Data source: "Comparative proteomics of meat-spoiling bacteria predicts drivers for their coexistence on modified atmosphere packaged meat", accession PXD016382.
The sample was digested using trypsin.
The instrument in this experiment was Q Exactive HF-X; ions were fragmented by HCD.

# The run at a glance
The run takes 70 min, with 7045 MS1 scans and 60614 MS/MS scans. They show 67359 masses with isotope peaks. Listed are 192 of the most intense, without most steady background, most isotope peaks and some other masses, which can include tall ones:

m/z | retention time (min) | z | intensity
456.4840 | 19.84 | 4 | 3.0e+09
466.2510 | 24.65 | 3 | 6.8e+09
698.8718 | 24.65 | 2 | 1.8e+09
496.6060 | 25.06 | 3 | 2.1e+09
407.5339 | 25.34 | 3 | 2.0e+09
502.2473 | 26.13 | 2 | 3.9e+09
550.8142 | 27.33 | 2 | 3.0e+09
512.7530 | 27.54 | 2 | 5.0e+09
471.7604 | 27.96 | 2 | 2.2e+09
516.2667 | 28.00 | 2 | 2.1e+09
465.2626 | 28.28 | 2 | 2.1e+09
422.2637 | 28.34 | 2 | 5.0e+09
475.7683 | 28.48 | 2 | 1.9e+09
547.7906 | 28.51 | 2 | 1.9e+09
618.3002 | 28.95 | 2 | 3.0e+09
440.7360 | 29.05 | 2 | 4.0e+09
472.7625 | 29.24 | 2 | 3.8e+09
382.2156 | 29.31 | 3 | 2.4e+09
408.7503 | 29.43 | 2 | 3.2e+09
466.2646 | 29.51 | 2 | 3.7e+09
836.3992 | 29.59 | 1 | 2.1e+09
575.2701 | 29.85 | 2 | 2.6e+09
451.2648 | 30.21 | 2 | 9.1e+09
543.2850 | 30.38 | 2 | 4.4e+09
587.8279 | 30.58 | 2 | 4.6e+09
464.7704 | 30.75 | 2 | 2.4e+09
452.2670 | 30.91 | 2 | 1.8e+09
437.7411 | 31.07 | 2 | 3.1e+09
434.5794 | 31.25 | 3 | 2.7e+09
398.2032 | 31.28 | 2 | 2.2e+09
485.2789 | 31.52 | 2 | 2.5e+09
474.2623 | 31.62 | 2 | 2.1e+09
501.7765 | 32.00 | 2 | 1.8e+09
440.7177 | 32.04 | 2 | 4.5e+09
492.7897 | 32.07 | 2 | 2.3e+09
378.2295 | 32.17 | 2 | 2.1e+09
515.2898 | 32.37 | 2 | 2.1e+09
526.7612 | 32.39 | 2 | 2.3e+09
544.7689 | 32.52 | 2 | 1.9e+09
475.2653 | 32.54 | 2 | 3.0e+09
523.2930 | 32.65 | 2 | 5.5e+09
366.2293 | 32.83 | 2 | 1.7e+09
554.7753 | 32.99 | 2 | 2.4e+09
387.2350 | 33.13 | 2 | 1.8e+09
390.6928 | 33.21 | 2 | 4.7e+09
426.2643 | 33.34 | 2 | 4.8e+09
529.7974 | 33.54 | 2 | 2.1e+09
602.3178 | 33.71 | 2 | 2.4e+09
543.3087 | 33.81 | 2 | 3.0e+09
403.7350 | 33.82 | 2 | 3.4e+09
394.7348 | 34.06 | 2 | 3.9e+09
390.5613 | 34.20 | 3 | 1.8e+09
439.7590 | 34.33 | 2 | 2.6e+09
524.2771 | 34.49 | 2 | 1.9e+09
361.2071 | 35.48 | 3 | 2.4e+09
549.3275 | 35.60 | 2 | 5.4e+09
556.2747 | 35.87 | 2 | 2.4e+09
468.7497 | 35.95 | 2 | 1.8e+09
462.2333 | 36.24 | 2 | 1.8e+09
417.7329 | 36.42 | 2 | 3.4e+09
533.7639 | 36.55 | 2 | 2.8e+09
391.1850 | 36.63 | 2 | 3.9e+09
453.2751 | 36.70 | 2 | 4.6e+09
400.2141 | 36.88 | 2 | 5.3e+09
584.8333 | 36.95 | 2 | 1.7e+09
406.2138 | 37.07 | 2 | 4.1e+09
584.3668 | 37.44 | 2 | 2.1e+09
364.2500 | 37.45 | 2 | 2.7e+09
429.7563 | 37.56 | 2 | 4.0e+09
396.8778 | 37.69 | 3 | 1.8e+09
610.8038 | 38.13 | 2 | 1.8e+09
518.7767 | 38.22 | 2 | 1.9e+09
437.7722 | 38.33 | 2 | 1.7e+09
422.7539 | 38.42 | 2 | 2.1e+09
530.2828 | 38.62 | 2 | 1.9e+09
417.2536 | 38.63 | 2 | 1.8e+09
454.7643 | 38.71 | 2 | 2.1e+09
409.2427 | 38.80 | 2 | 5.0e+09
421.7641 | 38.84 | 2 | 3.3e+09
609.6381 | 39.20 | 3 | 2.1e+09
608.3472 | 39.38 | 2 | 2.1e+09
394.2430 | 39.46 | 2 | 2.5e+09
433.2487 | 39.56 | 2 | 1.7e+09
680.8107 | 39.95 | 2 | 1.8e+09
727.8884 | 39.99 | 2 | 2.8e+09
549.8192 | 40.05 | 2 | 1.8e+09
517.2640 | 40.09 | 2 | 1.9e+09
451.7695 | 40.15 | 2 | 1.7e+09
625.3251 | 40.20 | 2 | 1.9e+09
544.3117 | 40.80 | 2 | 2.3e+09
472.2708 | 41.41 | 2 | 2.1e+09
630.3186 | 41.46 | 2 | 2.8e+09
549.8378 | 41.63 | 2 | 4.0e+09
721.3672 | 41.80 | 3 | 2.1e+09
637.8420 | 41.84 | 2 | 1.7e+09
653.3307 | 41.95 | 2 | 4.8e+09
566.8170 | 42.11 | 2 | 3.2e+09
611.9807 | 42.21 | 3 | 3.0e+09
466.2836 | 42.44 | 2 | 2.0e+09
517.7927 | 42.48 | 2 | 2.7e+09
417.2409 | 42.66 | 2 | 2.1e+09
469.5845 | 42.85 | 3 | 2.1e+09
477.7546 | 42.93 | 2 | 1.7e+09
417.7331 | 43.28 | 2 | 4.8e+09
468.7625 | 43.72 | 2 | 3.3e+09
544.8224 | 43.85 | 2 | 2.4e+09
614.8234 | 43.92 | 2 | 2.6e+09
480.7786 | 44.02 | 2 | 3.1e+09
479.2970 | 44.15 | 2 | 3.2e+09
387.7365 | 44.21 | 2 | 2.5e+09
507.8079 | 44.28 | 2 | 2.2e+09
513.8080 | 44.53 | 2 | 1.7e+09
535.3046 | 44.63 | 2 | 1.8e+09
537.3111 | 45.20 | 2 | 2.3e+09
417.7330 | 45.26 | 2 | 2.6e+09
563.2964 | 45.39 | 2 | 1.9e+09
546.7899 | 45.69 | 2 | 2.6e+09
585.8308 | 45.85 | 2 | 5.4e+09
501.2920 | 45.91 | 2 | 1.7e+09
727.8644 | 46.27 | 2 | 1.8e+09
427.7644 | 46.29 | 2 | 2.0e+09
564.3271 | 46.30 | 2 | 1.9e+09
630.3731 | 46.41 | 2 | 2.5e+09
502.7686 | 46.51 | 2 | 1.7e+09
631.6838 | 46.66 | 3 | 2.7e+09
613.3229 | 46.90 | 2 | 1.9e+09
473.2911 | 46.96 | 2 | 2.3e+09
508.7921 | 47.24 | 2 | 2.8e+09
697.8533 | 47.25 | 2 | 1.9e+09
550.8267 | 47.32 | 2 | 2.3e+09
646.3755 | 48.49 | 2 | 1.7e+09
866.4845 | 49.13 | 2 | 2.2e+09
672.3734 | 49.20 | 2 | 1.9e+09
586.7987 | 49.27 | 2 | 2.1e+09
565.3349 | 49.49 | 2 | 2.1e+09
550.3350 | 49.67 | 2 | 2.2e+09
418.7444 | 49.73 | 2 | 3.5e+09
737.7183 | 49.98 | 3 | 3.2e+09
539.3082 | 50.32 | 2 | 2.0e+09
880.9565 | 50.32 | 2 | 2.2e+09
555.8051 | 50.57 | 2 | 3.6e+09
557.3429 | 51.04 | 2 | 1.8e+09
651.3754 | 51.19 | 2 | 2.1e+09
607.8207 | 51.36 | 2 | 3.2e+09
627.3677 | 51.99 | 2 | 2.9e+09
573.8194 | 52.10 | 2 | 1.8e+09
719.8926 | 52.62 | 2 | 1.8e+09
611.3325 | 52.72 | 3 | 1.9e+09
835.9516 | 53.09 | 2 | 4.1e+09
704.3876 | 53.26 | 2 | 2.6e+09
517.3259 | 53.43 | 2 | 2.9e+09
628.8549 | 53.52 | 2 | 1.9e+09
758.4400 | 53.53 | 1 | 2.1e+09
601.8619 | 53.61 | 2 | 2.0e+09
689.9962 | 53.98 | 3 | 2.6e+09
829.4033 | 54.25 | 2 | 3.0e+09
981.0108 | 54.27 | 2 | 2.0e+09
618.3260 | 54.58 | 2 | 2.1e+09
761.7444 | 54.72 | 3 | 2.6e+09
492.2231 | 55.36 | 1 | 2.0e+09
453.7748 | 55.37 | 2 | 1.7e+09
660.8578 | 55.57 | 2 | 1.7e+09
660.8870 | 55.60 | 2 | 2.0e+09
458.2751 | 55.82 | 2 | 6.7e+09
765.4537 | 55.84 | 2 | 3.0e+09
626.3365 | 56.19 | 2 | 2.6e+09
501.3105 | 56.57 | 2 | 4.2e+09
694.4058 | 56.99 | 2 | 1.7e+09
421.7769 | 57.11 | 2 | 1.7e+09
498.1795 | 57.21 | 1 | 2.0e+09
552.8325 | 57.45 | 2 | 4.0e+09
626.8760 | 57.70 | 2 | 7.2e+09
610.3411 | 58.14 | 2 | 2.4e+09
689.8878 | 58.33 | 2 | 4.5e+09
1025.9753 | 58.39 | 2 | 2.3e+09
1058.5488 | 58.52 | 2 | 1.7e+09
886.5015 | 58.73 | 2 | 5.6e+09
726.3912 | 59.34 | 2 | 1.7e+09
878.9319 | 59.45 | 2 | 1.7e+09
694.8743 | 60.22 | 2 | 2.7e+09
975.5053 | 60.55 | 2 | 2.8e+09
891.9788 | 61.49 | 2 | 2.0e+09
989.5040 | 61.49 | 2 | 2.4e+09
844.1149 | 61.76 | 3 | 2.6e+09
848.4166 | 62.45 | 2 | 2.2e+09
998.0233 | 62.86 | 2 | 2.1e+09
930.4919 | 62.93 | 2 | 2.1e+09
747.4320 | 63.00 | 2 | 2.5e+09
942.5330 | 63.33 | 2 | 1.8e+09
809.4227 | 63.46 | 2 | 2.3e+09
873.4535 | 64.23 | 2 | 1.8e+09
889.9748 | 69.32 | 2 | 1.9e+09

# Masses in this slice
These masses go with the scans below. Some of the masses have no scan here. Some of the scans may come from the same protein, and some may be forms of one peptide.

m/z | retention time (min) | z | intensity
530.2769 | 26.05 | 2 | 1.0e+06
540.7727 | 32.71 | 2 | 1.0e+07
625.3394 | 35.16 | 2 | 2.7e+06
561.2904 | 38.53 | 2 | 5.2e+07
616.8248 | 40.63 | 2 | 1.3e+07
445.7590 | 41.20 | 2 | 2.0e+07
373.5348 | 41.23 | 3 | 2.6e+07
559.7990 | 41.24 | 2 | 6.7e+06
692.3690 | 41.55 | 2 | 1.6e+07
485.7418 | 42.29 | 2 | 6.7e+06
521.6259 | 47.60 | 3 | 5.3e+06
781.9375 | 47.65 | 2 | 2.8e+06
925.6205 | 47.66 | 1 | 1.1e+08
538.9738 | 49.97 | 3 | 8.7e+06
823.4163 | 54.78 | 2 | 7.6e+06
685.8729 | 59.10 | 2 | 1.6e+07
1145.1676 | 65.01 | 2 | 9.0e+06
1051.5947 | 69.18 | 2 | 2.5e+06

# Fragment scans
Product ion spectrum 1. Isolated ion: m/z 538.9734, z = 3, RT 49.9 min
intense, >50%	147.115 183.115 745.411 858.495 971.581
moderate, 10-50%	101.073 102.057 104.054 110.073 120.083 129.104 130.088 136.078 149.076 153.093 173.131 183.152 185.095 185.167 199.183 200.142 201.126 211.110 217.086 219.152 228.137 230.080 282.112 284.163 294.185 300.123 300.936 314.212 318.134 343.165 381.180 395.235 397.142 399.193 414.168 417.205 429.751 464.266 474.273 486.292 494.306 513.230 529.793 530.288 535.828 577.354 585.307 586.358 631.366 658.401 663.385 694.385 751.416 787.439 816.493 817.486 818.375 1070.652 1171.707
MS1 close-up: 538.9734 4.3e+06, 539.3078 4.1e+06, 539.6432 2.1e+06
Matches: {"LNDTTVILNHVTFK": "99%"}
Source protein: Transport ATP-binding protein CydC (C122C_1952, A0ABM9V2T8)
Peak identities:
y8: 971.581
y7: 858.495
y6: 745.411
TV-H2O internal: 183.115
y1: 147.115
DTT-H2O internal: 300.123
b2: 228.137
Imm-F: 120.083
TV-CO internal: 173.131
y1-H2O: 129.104
TV internal: 201.126
b2-NH3: 211.110
y8^2+: 486.292
y3: 395.235
y1-NH3: 130.088
ND internal: 230.080
y9: 1070.652
y5: 631.366
y10-H2O^2+: 577.354
y2: 294.185
y12^2+: 694.385
y10: 1171.707
a2: 200.142
y9^2+: 535.828
y10^2+: 586.358
y4: 494.306
b3: 343.165
y13^2+: 751.416
Imm-H: 110.073
DTTV internal: 417.205
DT internal: 217.086
y7^2+: 429.751
DTT internal: 318.134
LNHV internal: 464.266
TVI internal: 314.212

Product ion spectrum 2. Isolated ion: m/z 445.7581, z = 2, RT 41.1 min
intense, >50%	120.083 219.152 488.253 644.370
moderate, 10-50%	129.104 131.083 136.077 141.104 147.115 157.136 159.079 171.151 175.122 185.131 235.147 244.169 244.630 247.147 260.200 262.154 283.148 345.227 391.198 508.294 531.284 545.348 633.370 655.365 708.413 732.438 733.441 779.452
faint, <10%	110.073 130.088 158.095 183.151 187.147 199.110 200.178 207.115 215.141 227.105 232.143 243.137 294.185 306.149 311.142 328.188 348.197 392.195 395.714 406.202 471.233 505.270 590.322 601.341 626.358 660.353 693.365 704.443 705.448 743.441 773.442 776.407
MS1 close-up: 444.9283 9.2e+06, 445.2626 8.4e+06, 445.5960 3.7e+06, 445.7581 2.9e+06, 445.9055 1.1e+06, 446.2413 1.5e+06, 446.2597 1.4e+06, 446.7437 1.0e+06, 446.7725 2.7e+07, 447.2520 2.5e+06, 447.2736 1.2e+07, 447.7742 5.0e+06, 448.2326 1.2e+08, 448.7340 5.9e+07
Matches: {"FVLADTPK": "99%"}
Source protein: Transport ATP-binding protein CydC (C122C_1952, A0ABM9V2T8)
Peak identities:
Imm-F: 120.083
a2: 219.152
y6: 644.370
y2: 244.169
b2: 247.147
y1-H2O: 129.104
y1: 147.115
y5: 531.284
y7: 743.441
y1-NH3: 130.088
y6-H2O: 626.358
y3-NH3: 328.188

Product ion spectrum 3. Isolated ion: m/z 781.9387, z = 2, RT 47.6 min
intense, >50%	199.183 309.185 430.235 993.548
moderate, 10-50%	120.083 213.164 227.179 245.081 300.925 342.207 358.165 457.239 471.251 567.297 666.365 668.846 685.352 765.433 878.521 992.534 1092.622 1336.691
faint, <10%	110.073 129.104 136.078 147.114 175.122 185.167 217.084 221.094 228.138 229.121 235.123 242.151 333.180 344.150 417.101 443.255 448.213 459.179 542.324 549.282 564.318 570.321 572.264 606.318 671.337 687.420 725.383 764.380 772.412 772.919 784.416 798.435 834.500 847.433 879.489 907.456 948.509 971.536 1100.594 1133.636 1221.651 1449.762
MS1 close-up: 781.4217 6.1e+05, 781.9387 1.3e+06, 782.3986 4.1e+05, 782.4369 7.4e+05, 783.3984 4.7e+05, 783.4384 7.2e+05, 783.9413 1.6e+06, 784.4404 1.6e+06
Matches: {"IIDEVDLVVHPGEK": "99%"}
Source protein: Transport ATP-binding protein CydC (C122C_1952, A0ABM9V2T8)
Peak identities:
a2: 199.183
y9: 993.548
y4: 430.235
y12: 1336.691
b2: 227.179
y6: 666.365
y7: 765.433
y5: 567.297
b4: 471.251
b3: 342.207
DE internal: 245.081
y10: 1092.622
y8: 878.521
y12^2+: 668.846
b6: 685.352
LV internal: 213.164
IDE internal: 358.165
y3: 333.180
y11: 1221.651
DEVD internal: 459.179
LV-CO internal: 185.167
y1-H2O: 129.104
DEV internal: 344.150
y5-H2O: 549.282
ID internal: 229.121
Imm-H: 110.073
y13^2+: 725.383
a5: 542.324
y1: 147.114
b7: 798.435
b8-H2O: 879.489
HP internal: 235.123
b5: 570.321
a4: 443.255
DE-CO internal: 217.084
y13: 1449.762
b10: 1133.636

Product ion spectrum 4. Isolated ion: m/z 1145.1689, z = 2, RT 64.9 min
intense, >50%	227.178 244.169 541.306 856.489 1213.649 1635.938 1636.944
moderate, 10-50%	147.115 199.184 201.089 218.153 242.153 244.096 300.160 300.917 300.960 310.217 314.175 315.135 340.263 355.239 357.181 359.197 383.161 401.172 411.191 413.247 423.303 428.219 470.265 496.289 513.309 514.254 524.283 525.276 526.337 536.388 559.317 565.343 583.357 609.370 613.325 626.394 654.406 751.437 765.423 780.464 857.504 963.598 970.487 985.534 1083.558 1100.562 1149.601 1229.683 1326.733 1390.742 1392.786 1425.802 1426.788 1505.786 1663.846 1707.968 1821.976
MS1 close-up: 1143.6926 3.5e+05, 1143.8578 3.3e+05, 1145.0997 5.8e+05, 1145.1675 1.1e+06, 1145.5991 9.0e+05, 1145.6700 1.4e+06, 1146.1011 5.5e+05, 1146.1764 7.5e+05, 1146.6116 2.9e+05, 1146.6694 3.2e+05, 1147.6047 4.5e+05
Matches: {"ILLQDAPIVILDEPTVSLDPK": "99%"}
Source protein: Transport ATP-binding protein CydC (C122C_1952, A0ABM9V2T8)
Peak identities:
y15 iso1: 1636.944
y2: 244.169
b2: 227.178
y15: 1635.938
y5-H2O: 541.306
y11: 1213.649
y8: 856.489
LQD internal: 357.181
y12: 1326.733
y10: 1100.562
y5: 559.317
LQ internal: 242.153
a2: 199.184
LQDA internal: 428.219
y9: 985.534
PTVSLD internal: 613.325
y13: 1425.802
b5: 583.357
QDA internal: 315.135
LLQ internal: 355.239
LLQD internal: 470.265
PIV internal: 310.217
b3: 340.263
PIVI internal: 423.303
b5-H2O: 565.343
QD internal: 244.096
b9: 963.598
PIVIL internal: 536.388
y3: 359.197
y1: 147.115
Probably co-isolated: EAAEILSANGAIDQAAADTFIAK/2 at m/z 1145.61, with b2 201.089, y2 218.153, b4 401.172, b5 514.254, y7 765.423, y15 1505.786, y17 1663.846

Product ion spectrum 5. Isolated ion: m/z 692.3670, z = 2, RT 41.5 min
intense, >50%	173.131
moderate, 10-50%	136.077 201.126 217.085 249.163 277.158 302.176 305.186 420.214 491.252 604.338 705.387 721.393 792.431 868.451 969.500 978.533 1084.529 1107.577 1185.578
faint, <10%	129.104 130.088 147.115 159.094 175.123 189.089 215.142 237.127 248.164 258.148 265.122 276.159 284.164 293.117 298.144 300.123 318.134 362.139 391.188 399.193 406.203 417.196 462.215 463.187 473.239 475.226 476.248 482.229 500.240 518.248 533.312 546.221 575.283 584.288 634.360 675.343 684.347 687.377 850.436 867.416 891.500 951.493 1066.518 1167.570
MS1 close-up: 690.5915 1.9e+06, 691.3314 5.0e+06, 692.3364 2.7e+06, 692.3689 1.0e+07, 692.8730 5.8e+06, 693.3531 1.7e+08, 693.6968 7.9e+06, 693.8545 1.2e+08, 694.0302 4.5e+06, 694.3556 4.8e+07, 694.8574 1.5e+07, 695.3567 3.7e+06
Matches: {"LYESVASTASSIR": "99%"}
Source protein: Transport ATP-binding protein CydC (C122C_1952, A0ABM9V2T8)
Peak identities:
y8: 792.431
a2: 249.163
b2: 277.158
Imm-Y: 136.077
y7: 721.393
y11: 1107.577
y10: 978.533
y9: 891.500
y6: 634.360
b3: 406.203
y5: 533.312
b4-H2O: 475.226
y1: 175.123

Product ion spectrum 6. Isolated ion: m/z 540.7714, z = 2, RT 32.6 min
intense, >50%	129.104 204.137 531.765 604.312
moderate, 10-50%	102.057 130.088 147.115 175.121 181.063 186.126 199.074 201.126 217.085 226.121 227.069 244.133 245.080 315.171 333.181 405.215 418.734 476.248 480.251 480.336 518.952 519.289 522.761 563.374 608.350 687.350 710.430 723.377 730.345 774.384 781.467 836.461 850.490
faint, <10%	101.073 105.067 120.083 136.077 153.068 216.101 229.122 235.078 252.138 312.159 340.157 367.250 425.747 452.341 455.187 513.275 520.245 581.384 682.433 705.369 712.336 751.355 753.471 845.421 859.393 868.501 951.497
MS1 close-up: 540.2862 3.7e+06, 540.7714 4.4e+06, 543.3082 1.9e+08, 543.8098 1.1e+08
Matches: {"EDLDKFEGK": "99%"}
Source protein: Histidine phosphatase family protein (C122C_1798, A0A9Q3XVZ7)
Peak identities:
precursor-H2O^2+: 531.765
y1-H2O: 129.104
y2: 204.137
y6: 723.377
y7^2+: 418.734
y4: 480.251
b2: 245.080
y1: 147.115
y5: 608.350
KFE internal: 405.215
a1: 102.057
y7: 836.461
y1-NH3: 130.088
y8^2+: 476.248
b2-H2O: 227.069
y3: 333.181
y3-H2O: 315.171
a2: 217.085
y2-H2O: 186.126
DK internal: 244.133
b6-H2O: 730.345
DL-CO internal: 201.126
b7-H2O: 859.393
y6-H2O: 705.369
DL internal: 229.122
Imm-F: 120.083
b4-H2O: 455.187
b3-H2O: 340.157
y8: 951.497
DKFE internal: 520.245

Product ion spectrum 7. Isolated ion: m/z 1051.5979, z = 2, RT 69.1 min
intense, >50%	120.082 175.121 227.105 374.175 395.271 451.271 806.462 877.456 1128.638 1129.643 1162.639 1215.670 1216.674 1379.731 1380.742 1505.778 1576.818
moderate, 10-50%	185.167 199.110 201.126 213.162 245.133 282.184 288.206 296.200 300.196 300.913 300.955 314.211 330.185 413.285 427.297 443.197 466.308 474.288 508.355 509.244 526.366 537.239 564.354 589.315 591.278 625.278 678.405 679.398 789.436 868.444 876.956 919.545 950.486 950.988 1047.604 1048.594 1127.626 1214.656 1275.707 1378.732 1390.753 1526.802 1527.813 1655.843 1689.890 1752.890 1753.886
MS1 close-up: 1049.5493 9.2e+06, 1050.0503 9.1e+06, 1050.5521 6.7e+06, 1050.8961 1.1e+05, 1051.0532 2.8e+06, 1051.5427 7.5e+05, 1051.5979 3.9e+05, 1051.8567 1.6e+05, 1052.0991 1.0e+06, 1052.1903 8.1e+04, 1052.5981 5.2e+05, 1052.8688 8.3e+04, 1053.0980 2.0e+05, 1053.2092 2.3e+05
Matches: {"VLSLLADDLDQLQNLYLR": "90%"}
Source protein: Transport ATP-binding protein CydC (C122C_1952, A0ABM9V2T8)
Peak identities:
y13: 1576.818
y12: 1505.778
y3: 451.271
y9: 1162.639
y1: 175.121
y6: 806.462
b4-H2O: 395.271
b3: 300.196
b3-H2O: 282.184
y2: 288.206
y5: 678.405
b4: 413.285
b2: 213.162
y7: 919.545
LSL internal: 314.211
y11: 1390.753
y10: 1275.707
y8: 1047.604
a2: 185.167
y14: 1689.890
y6-NH3: 789.436
y4: 564.354
b5: 526.366
LSL-H2O internal: 296.200
b5-H2O: 508.355
LSLL internal: 427.297

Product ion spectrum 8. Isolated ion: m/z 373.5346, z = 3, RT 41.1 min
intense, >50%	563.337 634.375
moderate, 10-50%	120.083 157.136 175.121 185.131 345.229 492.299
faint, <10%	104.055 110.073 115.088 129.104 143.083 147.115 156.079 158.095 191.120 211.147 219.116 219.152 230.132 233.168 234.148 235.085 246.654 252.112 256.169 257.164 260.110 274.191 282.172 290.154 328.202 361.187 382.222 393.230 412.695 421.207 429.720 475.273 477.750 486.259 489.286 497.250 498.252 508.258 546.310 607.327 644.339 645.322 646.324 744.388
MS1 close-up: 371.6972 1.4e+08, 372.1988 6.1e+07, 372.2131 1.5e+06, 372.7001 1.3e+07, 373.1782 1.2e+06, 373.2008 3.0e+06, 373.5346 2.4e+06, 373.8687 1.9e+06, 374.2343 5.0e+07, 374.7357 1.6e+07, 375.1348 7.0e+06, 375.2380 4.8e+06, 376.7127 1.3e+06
Matches: {"FLNHVDFAR": "90%"}
Source protein: Histidine phosphatase family protein (C122C_1798, A0A9Q3XVZ7)
Peak identities:
Imm-F: 120.083
y1: 175.121
y4: 508.258
y5: 607.327
Imm-H: 110.073
y3: 393.230
a2: 233.168
y7^2+: 429.720
y1-NH3: 158.095
y7-NH3^2+: 421.207
y8-NH3^2+: 477.750
y8^2+: 486.259
y6: 744.388

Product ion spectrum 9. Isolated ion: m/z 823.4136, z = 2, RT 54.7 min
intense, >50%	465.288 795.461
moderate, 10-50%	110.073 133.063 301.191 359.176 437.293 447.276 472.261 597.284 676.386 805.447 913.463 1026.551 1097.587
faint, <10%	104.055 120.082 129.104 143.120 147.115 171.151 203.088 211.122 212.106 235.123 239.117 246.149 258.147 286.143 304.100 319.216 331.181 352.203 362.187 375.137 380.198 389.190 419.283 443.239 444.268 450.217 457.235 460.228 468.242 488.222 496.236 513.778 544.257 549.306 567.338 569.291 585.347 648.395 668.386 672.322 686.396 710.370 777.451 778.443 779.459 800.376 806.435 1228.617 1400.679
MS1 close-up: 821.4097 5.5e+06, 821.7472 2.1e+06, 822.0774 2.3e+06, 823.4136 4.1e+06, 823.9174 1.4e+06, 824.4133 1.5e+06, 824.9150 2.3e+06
Matches: {"TSAHFQQLLAMDGIN": "99%"}
Source protein: Transport ATP-binding protein CydC (C122C_1952, A0ABM9V2T8)
Peak identities:
Imm-H: 110.073
b10: 1097.587
b8: 913.463
y1: 133.063
b9: 1026.551
b7: 800.376
b13: 1400.679
b8^2+: 457.235
MDG internal: 304.100
b9^2+: 513.778
y3-NH3: 286.143
Imm-M: 104.055
b6: 672.322
AMDG internal: 375.137
y2: 246.149
Imm-F: 120.082
b5: 544.257
b11: 1228.617

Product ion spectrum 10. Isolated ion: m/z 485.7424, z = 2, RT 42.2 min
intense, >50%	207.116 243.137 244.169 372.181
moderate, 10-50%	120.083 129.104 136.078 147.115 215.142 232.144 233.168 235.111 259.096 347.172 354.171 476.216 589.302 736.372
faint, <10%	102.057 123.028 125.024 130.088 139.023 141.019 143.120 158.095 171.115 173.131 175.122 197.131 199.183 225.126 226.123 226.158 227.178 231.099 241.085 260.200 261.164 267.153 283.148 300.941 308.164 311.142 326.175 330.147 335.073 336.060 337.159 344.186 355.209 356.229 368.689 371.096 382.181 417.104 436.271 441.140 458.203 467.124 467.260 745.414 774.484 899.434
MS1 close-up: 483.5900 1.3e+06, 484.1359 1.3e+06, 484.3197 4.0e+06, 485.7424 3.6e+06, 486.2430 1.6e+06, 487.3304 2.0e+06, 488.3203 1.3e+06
Matches: {"AYFLEN(+0.98)GR": "99%"}
Source protein: Transport ATP-binding protein CydC (C122C_1952, A0ABM9V2T8)
Peak identities:
LE internal: 243.137
a2: 207.116
Imm-Y: 136.078
LE-CO internal: 215.142
y6: 736.372
y2: 232.144
Imm-F: 120.083
y5: 589.302
y4: 476.216
b2: 235.111
y3: 347.172
FL-CO internal: 233.168
b3: 382.181
Imm-E: 102.057
y1: 175.122
YF-CO internal: 283.148
FL internal: 261.164
LE-H2O internal: 225.126
y4-H2O: 458.203
y3-NH3: 330.147
YF internal: 311.142
y1-NH3: 158.095
y7: 899.434
y6^2+: 368.689

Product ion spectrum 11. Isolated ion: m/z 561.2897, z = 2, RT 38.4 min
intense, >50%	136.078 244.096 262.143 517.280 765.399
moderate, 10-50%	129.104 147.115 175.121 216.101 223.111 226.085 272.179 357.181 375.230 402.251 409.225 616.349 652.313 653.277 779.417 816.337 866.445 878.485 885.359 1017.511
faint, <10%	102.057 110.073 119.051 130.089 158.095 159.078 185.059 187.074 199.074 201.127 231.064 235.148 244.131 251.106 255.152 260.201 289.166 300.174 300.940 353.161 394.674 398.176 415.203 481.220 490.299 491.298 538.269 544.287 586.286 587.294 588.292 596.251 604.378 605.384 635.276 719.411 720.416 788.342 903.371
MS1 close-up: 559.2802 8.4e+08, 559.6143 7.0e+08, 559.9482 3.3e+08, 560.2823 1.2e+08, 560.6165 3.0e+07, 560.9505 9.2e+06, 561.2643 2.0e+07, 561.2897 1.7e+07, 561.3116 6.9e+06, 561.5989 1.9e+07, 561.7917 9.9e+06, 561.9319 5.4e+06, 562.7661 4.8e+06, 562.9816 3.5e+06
Matches: {"NEIINEYAR": "99%"}
Source protein: Small ribosomal subunit protein uS15 (rpsO, A0A9Q3SWV4)
Peak identities:
Imm-Y: 136.078
y6: 765.399
b2: 244.096
y7: 878.485
y5: 652.313
a2: 216.101
b3: 357.181
y1: 175.121
b2-H2O: 226.085
y3: 409.225
Imm-E: 102.057
y4: 538.269
y1-NH3: 158.095
Probably co-isolated: NTHGADGYSYVDLNR/3 at m/z 561.27, with y2 289.166, b3 353.161, y3 402.251, b5 481.220, y4 517.280, b6 596.251, y5 616.349, b7 653.277, y6 779.417, b8 816.337, y7 866.445, b9 903.371

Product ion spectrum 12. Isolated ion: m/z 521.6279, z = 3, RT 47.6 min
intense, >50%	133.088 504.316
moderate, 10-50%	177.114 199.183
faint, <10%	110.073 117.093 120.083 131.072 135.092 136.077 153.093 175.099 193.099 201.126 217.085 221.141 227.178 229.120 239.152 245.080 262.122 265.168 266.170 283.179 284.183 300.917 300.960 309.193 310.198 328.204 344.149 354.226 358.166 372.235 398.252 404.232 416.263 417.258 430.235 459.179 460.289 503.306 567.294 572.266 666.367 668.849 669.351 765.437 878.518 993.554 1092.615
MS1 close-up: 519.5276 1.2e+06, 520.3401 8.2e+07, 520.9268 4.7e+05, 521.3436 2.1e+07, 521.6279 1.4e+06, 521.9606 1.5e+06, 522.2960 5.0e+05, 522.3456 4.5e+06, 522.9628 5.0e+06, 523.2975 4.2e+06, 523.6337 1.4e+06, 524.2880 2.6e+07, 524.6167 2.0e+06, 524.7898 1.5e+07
Same neutral mass as scan 3, in a different charge state and at about the same time. Recurring here: that scan's y4, y5, y6, y7, y8, y9, y10 and y12^2+.
Matches: {"IIDEVDLVVHPGEK": "90%"}
Source protein: Transport ATP-binding protein CydC (C122C_1952, A0ABM9V2T8)
Peak identities:
a2: 199.183
y4: 430.235
y9: 993.554
y6: 666.367
y7: 765.437
b2: 227.178
y5: 567.294
y8: 878.518
y10: 1092.615
y12^2+ iso1: 669.351
y12^2+: 668.849
Imm-H: 110.073

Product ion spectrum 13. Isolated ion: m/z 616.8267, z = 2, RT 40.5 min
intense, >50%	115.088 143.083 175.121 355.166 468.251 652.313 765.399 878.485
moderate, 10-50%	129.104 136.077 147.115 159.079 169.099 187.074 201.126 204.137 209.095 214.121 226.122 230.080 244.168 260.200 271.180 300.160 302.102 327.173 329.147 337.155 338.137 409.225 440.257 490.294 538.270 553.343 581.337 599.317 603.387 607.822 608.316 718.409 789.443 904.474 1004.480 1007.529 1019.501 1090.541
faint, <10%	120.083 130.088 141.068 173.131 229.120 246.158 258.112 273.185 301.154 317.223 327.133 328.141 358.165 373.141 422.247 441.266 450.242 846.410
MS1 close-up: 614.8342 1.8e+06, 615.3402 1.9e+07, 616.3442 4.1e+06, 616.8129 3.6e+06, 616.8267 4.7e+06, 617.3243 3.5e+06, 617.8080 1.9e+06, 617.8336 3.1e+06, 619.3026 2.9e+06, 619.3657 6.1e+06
Compared with scan 11, this peptide measures about 111.07 Da heavier. The peaks in common include scan 11's y1, y3, y4, y5, y6 and y7. Shifted by that mass: scan 11's b2 to 355.166 (b3 here), b3 to 468.251 (b4 here).
Matches: {"KN(-17.03)EIINEYAR": "70%"}
Source protein: Small ribosomal subunit protein uS15 (rpsO, A0A9Q3SWV4), if the peptide is right
Peak identities:
y6: 765.399
y5: 652.313
b3: 355.166
b4: 468.251
y7: 878.485
y1: 175.121
a4: 440.257
b2: 226.122
a5: 553.343
b3-H2O: 337.155
y3: 409.225
y4: 538.270
b5: 581.337
b2-NH3: 209.095
y8: 1007.529
precursor-NH3^2+: 608.316
precursor-H2O^2+: 607.822
a3: 327.173
b3-NH3: 338.137
Imm-Y: 136.077
b4-H2O: 450.242
y2: 246.158

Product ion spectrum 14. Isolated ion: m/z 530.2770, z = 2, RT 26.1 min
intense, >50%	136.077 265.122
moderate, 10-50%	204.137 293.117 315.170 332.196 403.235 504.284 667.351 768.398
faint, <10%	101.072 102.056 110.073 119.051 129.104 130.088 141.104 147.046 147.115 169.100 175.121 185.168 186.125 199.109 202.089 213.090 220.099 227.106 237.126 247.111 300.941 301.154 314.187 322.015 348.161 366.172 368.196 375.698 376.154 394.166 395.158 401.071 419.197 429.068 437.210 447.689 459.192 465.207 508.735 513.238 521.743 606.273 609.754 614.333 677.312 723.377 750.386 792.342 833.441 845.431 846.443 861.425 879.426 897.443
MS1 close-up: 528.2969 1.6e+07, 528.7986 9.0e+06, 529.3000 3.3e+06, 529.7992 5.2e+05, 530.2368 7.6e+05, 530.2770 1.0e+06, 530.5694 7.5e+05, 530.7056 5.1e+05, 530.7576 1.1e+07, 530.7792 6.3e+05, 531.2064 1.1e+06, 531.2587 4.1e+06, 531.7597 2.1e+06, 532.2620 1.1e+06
Matches: {"PEASQIETGK": "35%"}
Source protein: Transport ATP-binding protein CydC (C122C_1952, A0ABM9V2T8), if the peptide is right
Peak identities:
y2: 204.137
y1-H2O: 129.104
a2: 199.109
y1-NH3: 130.088
Imm-Q: 101.072
y8: 833.441
Imm-E: 102.056
b2: 227.106
y2-H2O: 186.125
y1: 147.115
b5: 513.238

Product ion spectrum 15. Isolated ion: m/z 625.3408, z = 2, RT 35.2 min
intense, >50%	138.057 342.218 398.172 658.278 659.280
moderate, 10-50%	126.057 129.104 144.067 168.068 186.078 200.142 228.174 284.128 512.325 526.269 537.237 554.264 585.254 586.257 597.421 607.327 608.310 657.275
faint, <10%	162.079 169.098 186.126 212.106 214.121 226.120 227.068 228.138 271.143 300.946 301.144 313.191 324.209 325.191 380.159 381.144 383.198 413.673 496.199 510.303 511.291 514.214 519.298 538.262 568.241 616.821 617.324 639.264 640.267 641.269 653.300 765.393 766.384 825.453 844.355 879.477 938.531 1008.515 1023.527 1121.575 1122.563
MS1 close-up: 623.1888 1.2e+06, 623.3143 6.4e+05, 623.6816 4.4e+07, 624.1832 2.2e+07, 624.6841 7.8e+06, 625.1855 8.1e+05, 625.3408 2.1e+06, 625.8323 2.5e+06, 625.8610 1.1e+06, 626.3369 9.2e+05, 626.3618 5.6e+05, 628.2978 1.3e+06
Matches: {"KNEIINEYAR": "90%"}
Source protein: Small ribosomal subunit protein uS15 (rpsO, A0A9Q3SWV4)
Peak identities:
y9: 1121.575
y6^2+: 383.198
precursor-NH3^2+ iso1: 617.324
y6: 765.393
precursor-NH3^2+: 616.821
b2-NH3: 226.120
y4: 538.262

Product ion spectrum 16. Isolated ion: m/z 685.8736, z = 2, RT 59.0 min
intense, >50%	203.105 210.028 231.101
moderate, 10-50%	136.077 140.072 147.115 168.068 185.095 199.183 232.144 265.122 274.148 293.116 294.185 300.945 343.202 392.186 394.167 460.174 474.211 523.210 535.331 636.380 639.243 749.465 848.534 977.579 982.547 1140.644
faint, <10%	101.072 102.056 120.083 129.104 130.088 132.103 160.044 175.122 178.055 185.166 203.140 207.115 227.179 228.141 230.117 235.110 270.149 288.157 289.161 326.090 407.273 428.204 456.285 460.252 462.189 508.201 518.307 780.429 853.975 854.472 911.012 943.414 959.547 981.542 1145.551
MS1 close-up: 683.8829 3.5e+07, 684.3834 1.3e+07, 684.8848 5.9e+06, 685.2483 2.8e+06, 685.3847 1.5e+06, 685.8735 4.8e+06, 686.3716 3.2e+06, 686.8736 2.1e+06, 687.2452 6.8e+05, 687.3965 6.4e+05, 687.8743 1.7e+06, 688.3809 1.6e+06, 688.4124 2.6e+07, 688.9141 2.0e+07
Matches: {"TEYEVLTQIFK": "99%"}
Source protein: Transport ATP-binding protein CydC (C122C_1952, A0ABM9V2T8)
Peak identities:
b2: 231.101
a2: 203.105
y6: 749.465
y9: 1140.644
Imm-Y: 136.077
y7: 848.534
EY internal: 293.116
y5: 636.380
y8: 977.579
EY-CO internal: 265.122
y2: 294.185
b3: 394.167
b4: 523.210
y1: 147.115
YEV internal: 392.186
y4: 535.331
LTQ internal: 343.202
Imm-F: 120.083
y3: 407.273
y1-H2O: 129.104
y1-NH3: 130.088
TQ internal: 230.117
y4-NH3: 518.307
Imm-E: 102.056
LTQI internal: 456.285
Imm-Q: 101.072

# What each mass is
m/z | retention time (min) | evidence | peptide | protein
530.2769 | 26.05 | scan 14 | PEASQIETGK (only a guess) | Transport ATP-binding protein CydC (A0ABM9V2T8), if the peptide is right
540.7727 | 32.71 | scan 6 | EDLDKFEGK | Histidine phosphatase family protein (A0A9Q3XVZ7)
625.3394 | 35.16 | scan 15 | KNEIINEYAR | rpsO
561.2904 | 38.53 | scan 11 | NEIINEYAR | rpsO
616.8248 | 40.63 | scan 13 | KN(-17.03)EIINEYAR (uncertain) | rpsO, if the peptide is right
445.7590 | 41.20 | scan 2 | FVLADTPK | Transport ATP-binding protein CydC (A0ABM9V2T8)
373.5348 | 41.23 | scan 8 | FLNHVDFAR | Histidine phosphatase family protein (A0A9Q3XVZ7)
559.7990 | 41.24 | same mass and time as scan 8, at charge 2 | FLNHVDFAR | Histidine phosphatase family protein (A0A9Q3XVZ7)
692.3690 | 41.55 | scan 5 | LYESVASTASSIR | Transport ATP-binding protein CydC (A0ABM9V2T8)
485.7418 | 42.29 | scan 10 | AYFLEN(+0.98)GR | Transport ATP-binding protein CydC (A0ABM9V2T8)
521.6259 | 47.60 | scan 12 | IIDEVDLVVHPGEK | Transport ATP-binding protein CydC (A0ABM9V2T8)
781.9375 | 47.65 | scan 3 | IIDEVDLVVHPGEK | Transport ATP-binding protein CydC (A0ABM9V2T8)
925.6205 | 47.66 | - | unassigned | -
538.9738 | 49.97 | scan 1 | LNDTTVILNHVTFK | Transport ATP-binding protein CydC (A0ABM9V2T8)
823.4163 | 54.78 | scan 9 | TSAHFQQLLAMDGIN | Transport ATP-binding protein CydC (A0ABM9V2T8)
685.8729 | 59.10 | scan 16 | TEYEVLTQIFK | Transport ATP-binding protein CydC (A0ABM9V2T8)
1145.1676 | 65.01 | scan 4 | ILLQDAPIVILDEPTVSLDPK | Transport ATP-binding protein CydC (A0ABM9V2T8)
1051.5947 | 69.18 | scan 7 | VLSLLADDLDQLQNLYLR | Transport ATP-binding protein CydC (A0ABM9V2T8)

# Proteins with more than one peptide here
- Scans 1, 2, 3, 4, 5, 7, 9, 10, 12 and 16: 9 peptides of Transport ATP-binding protein CydC (C122C_1952, A0ABM9V2T8). These scans cover residues 103-115, 123-140, 334-347, 353-366, 487-518, 541-556 and 561-575 of its 575 residues. Scan 14 may belong here too.
- Scans 6 and 8: 2 peptides of Histidine phosphatase family protein (C122C_1798, A0A9Q3XVZ7). These scans cover residues 43-51 and 112-120 of its 217 residues.
- Scans 11 and 15: 2 peptides of Small ribosomal subunit protein uS15 (rpsO, A0A9Q3SWV4). These scans cover residues 8-17 of its 89 residues. Scan 13 may belong here too.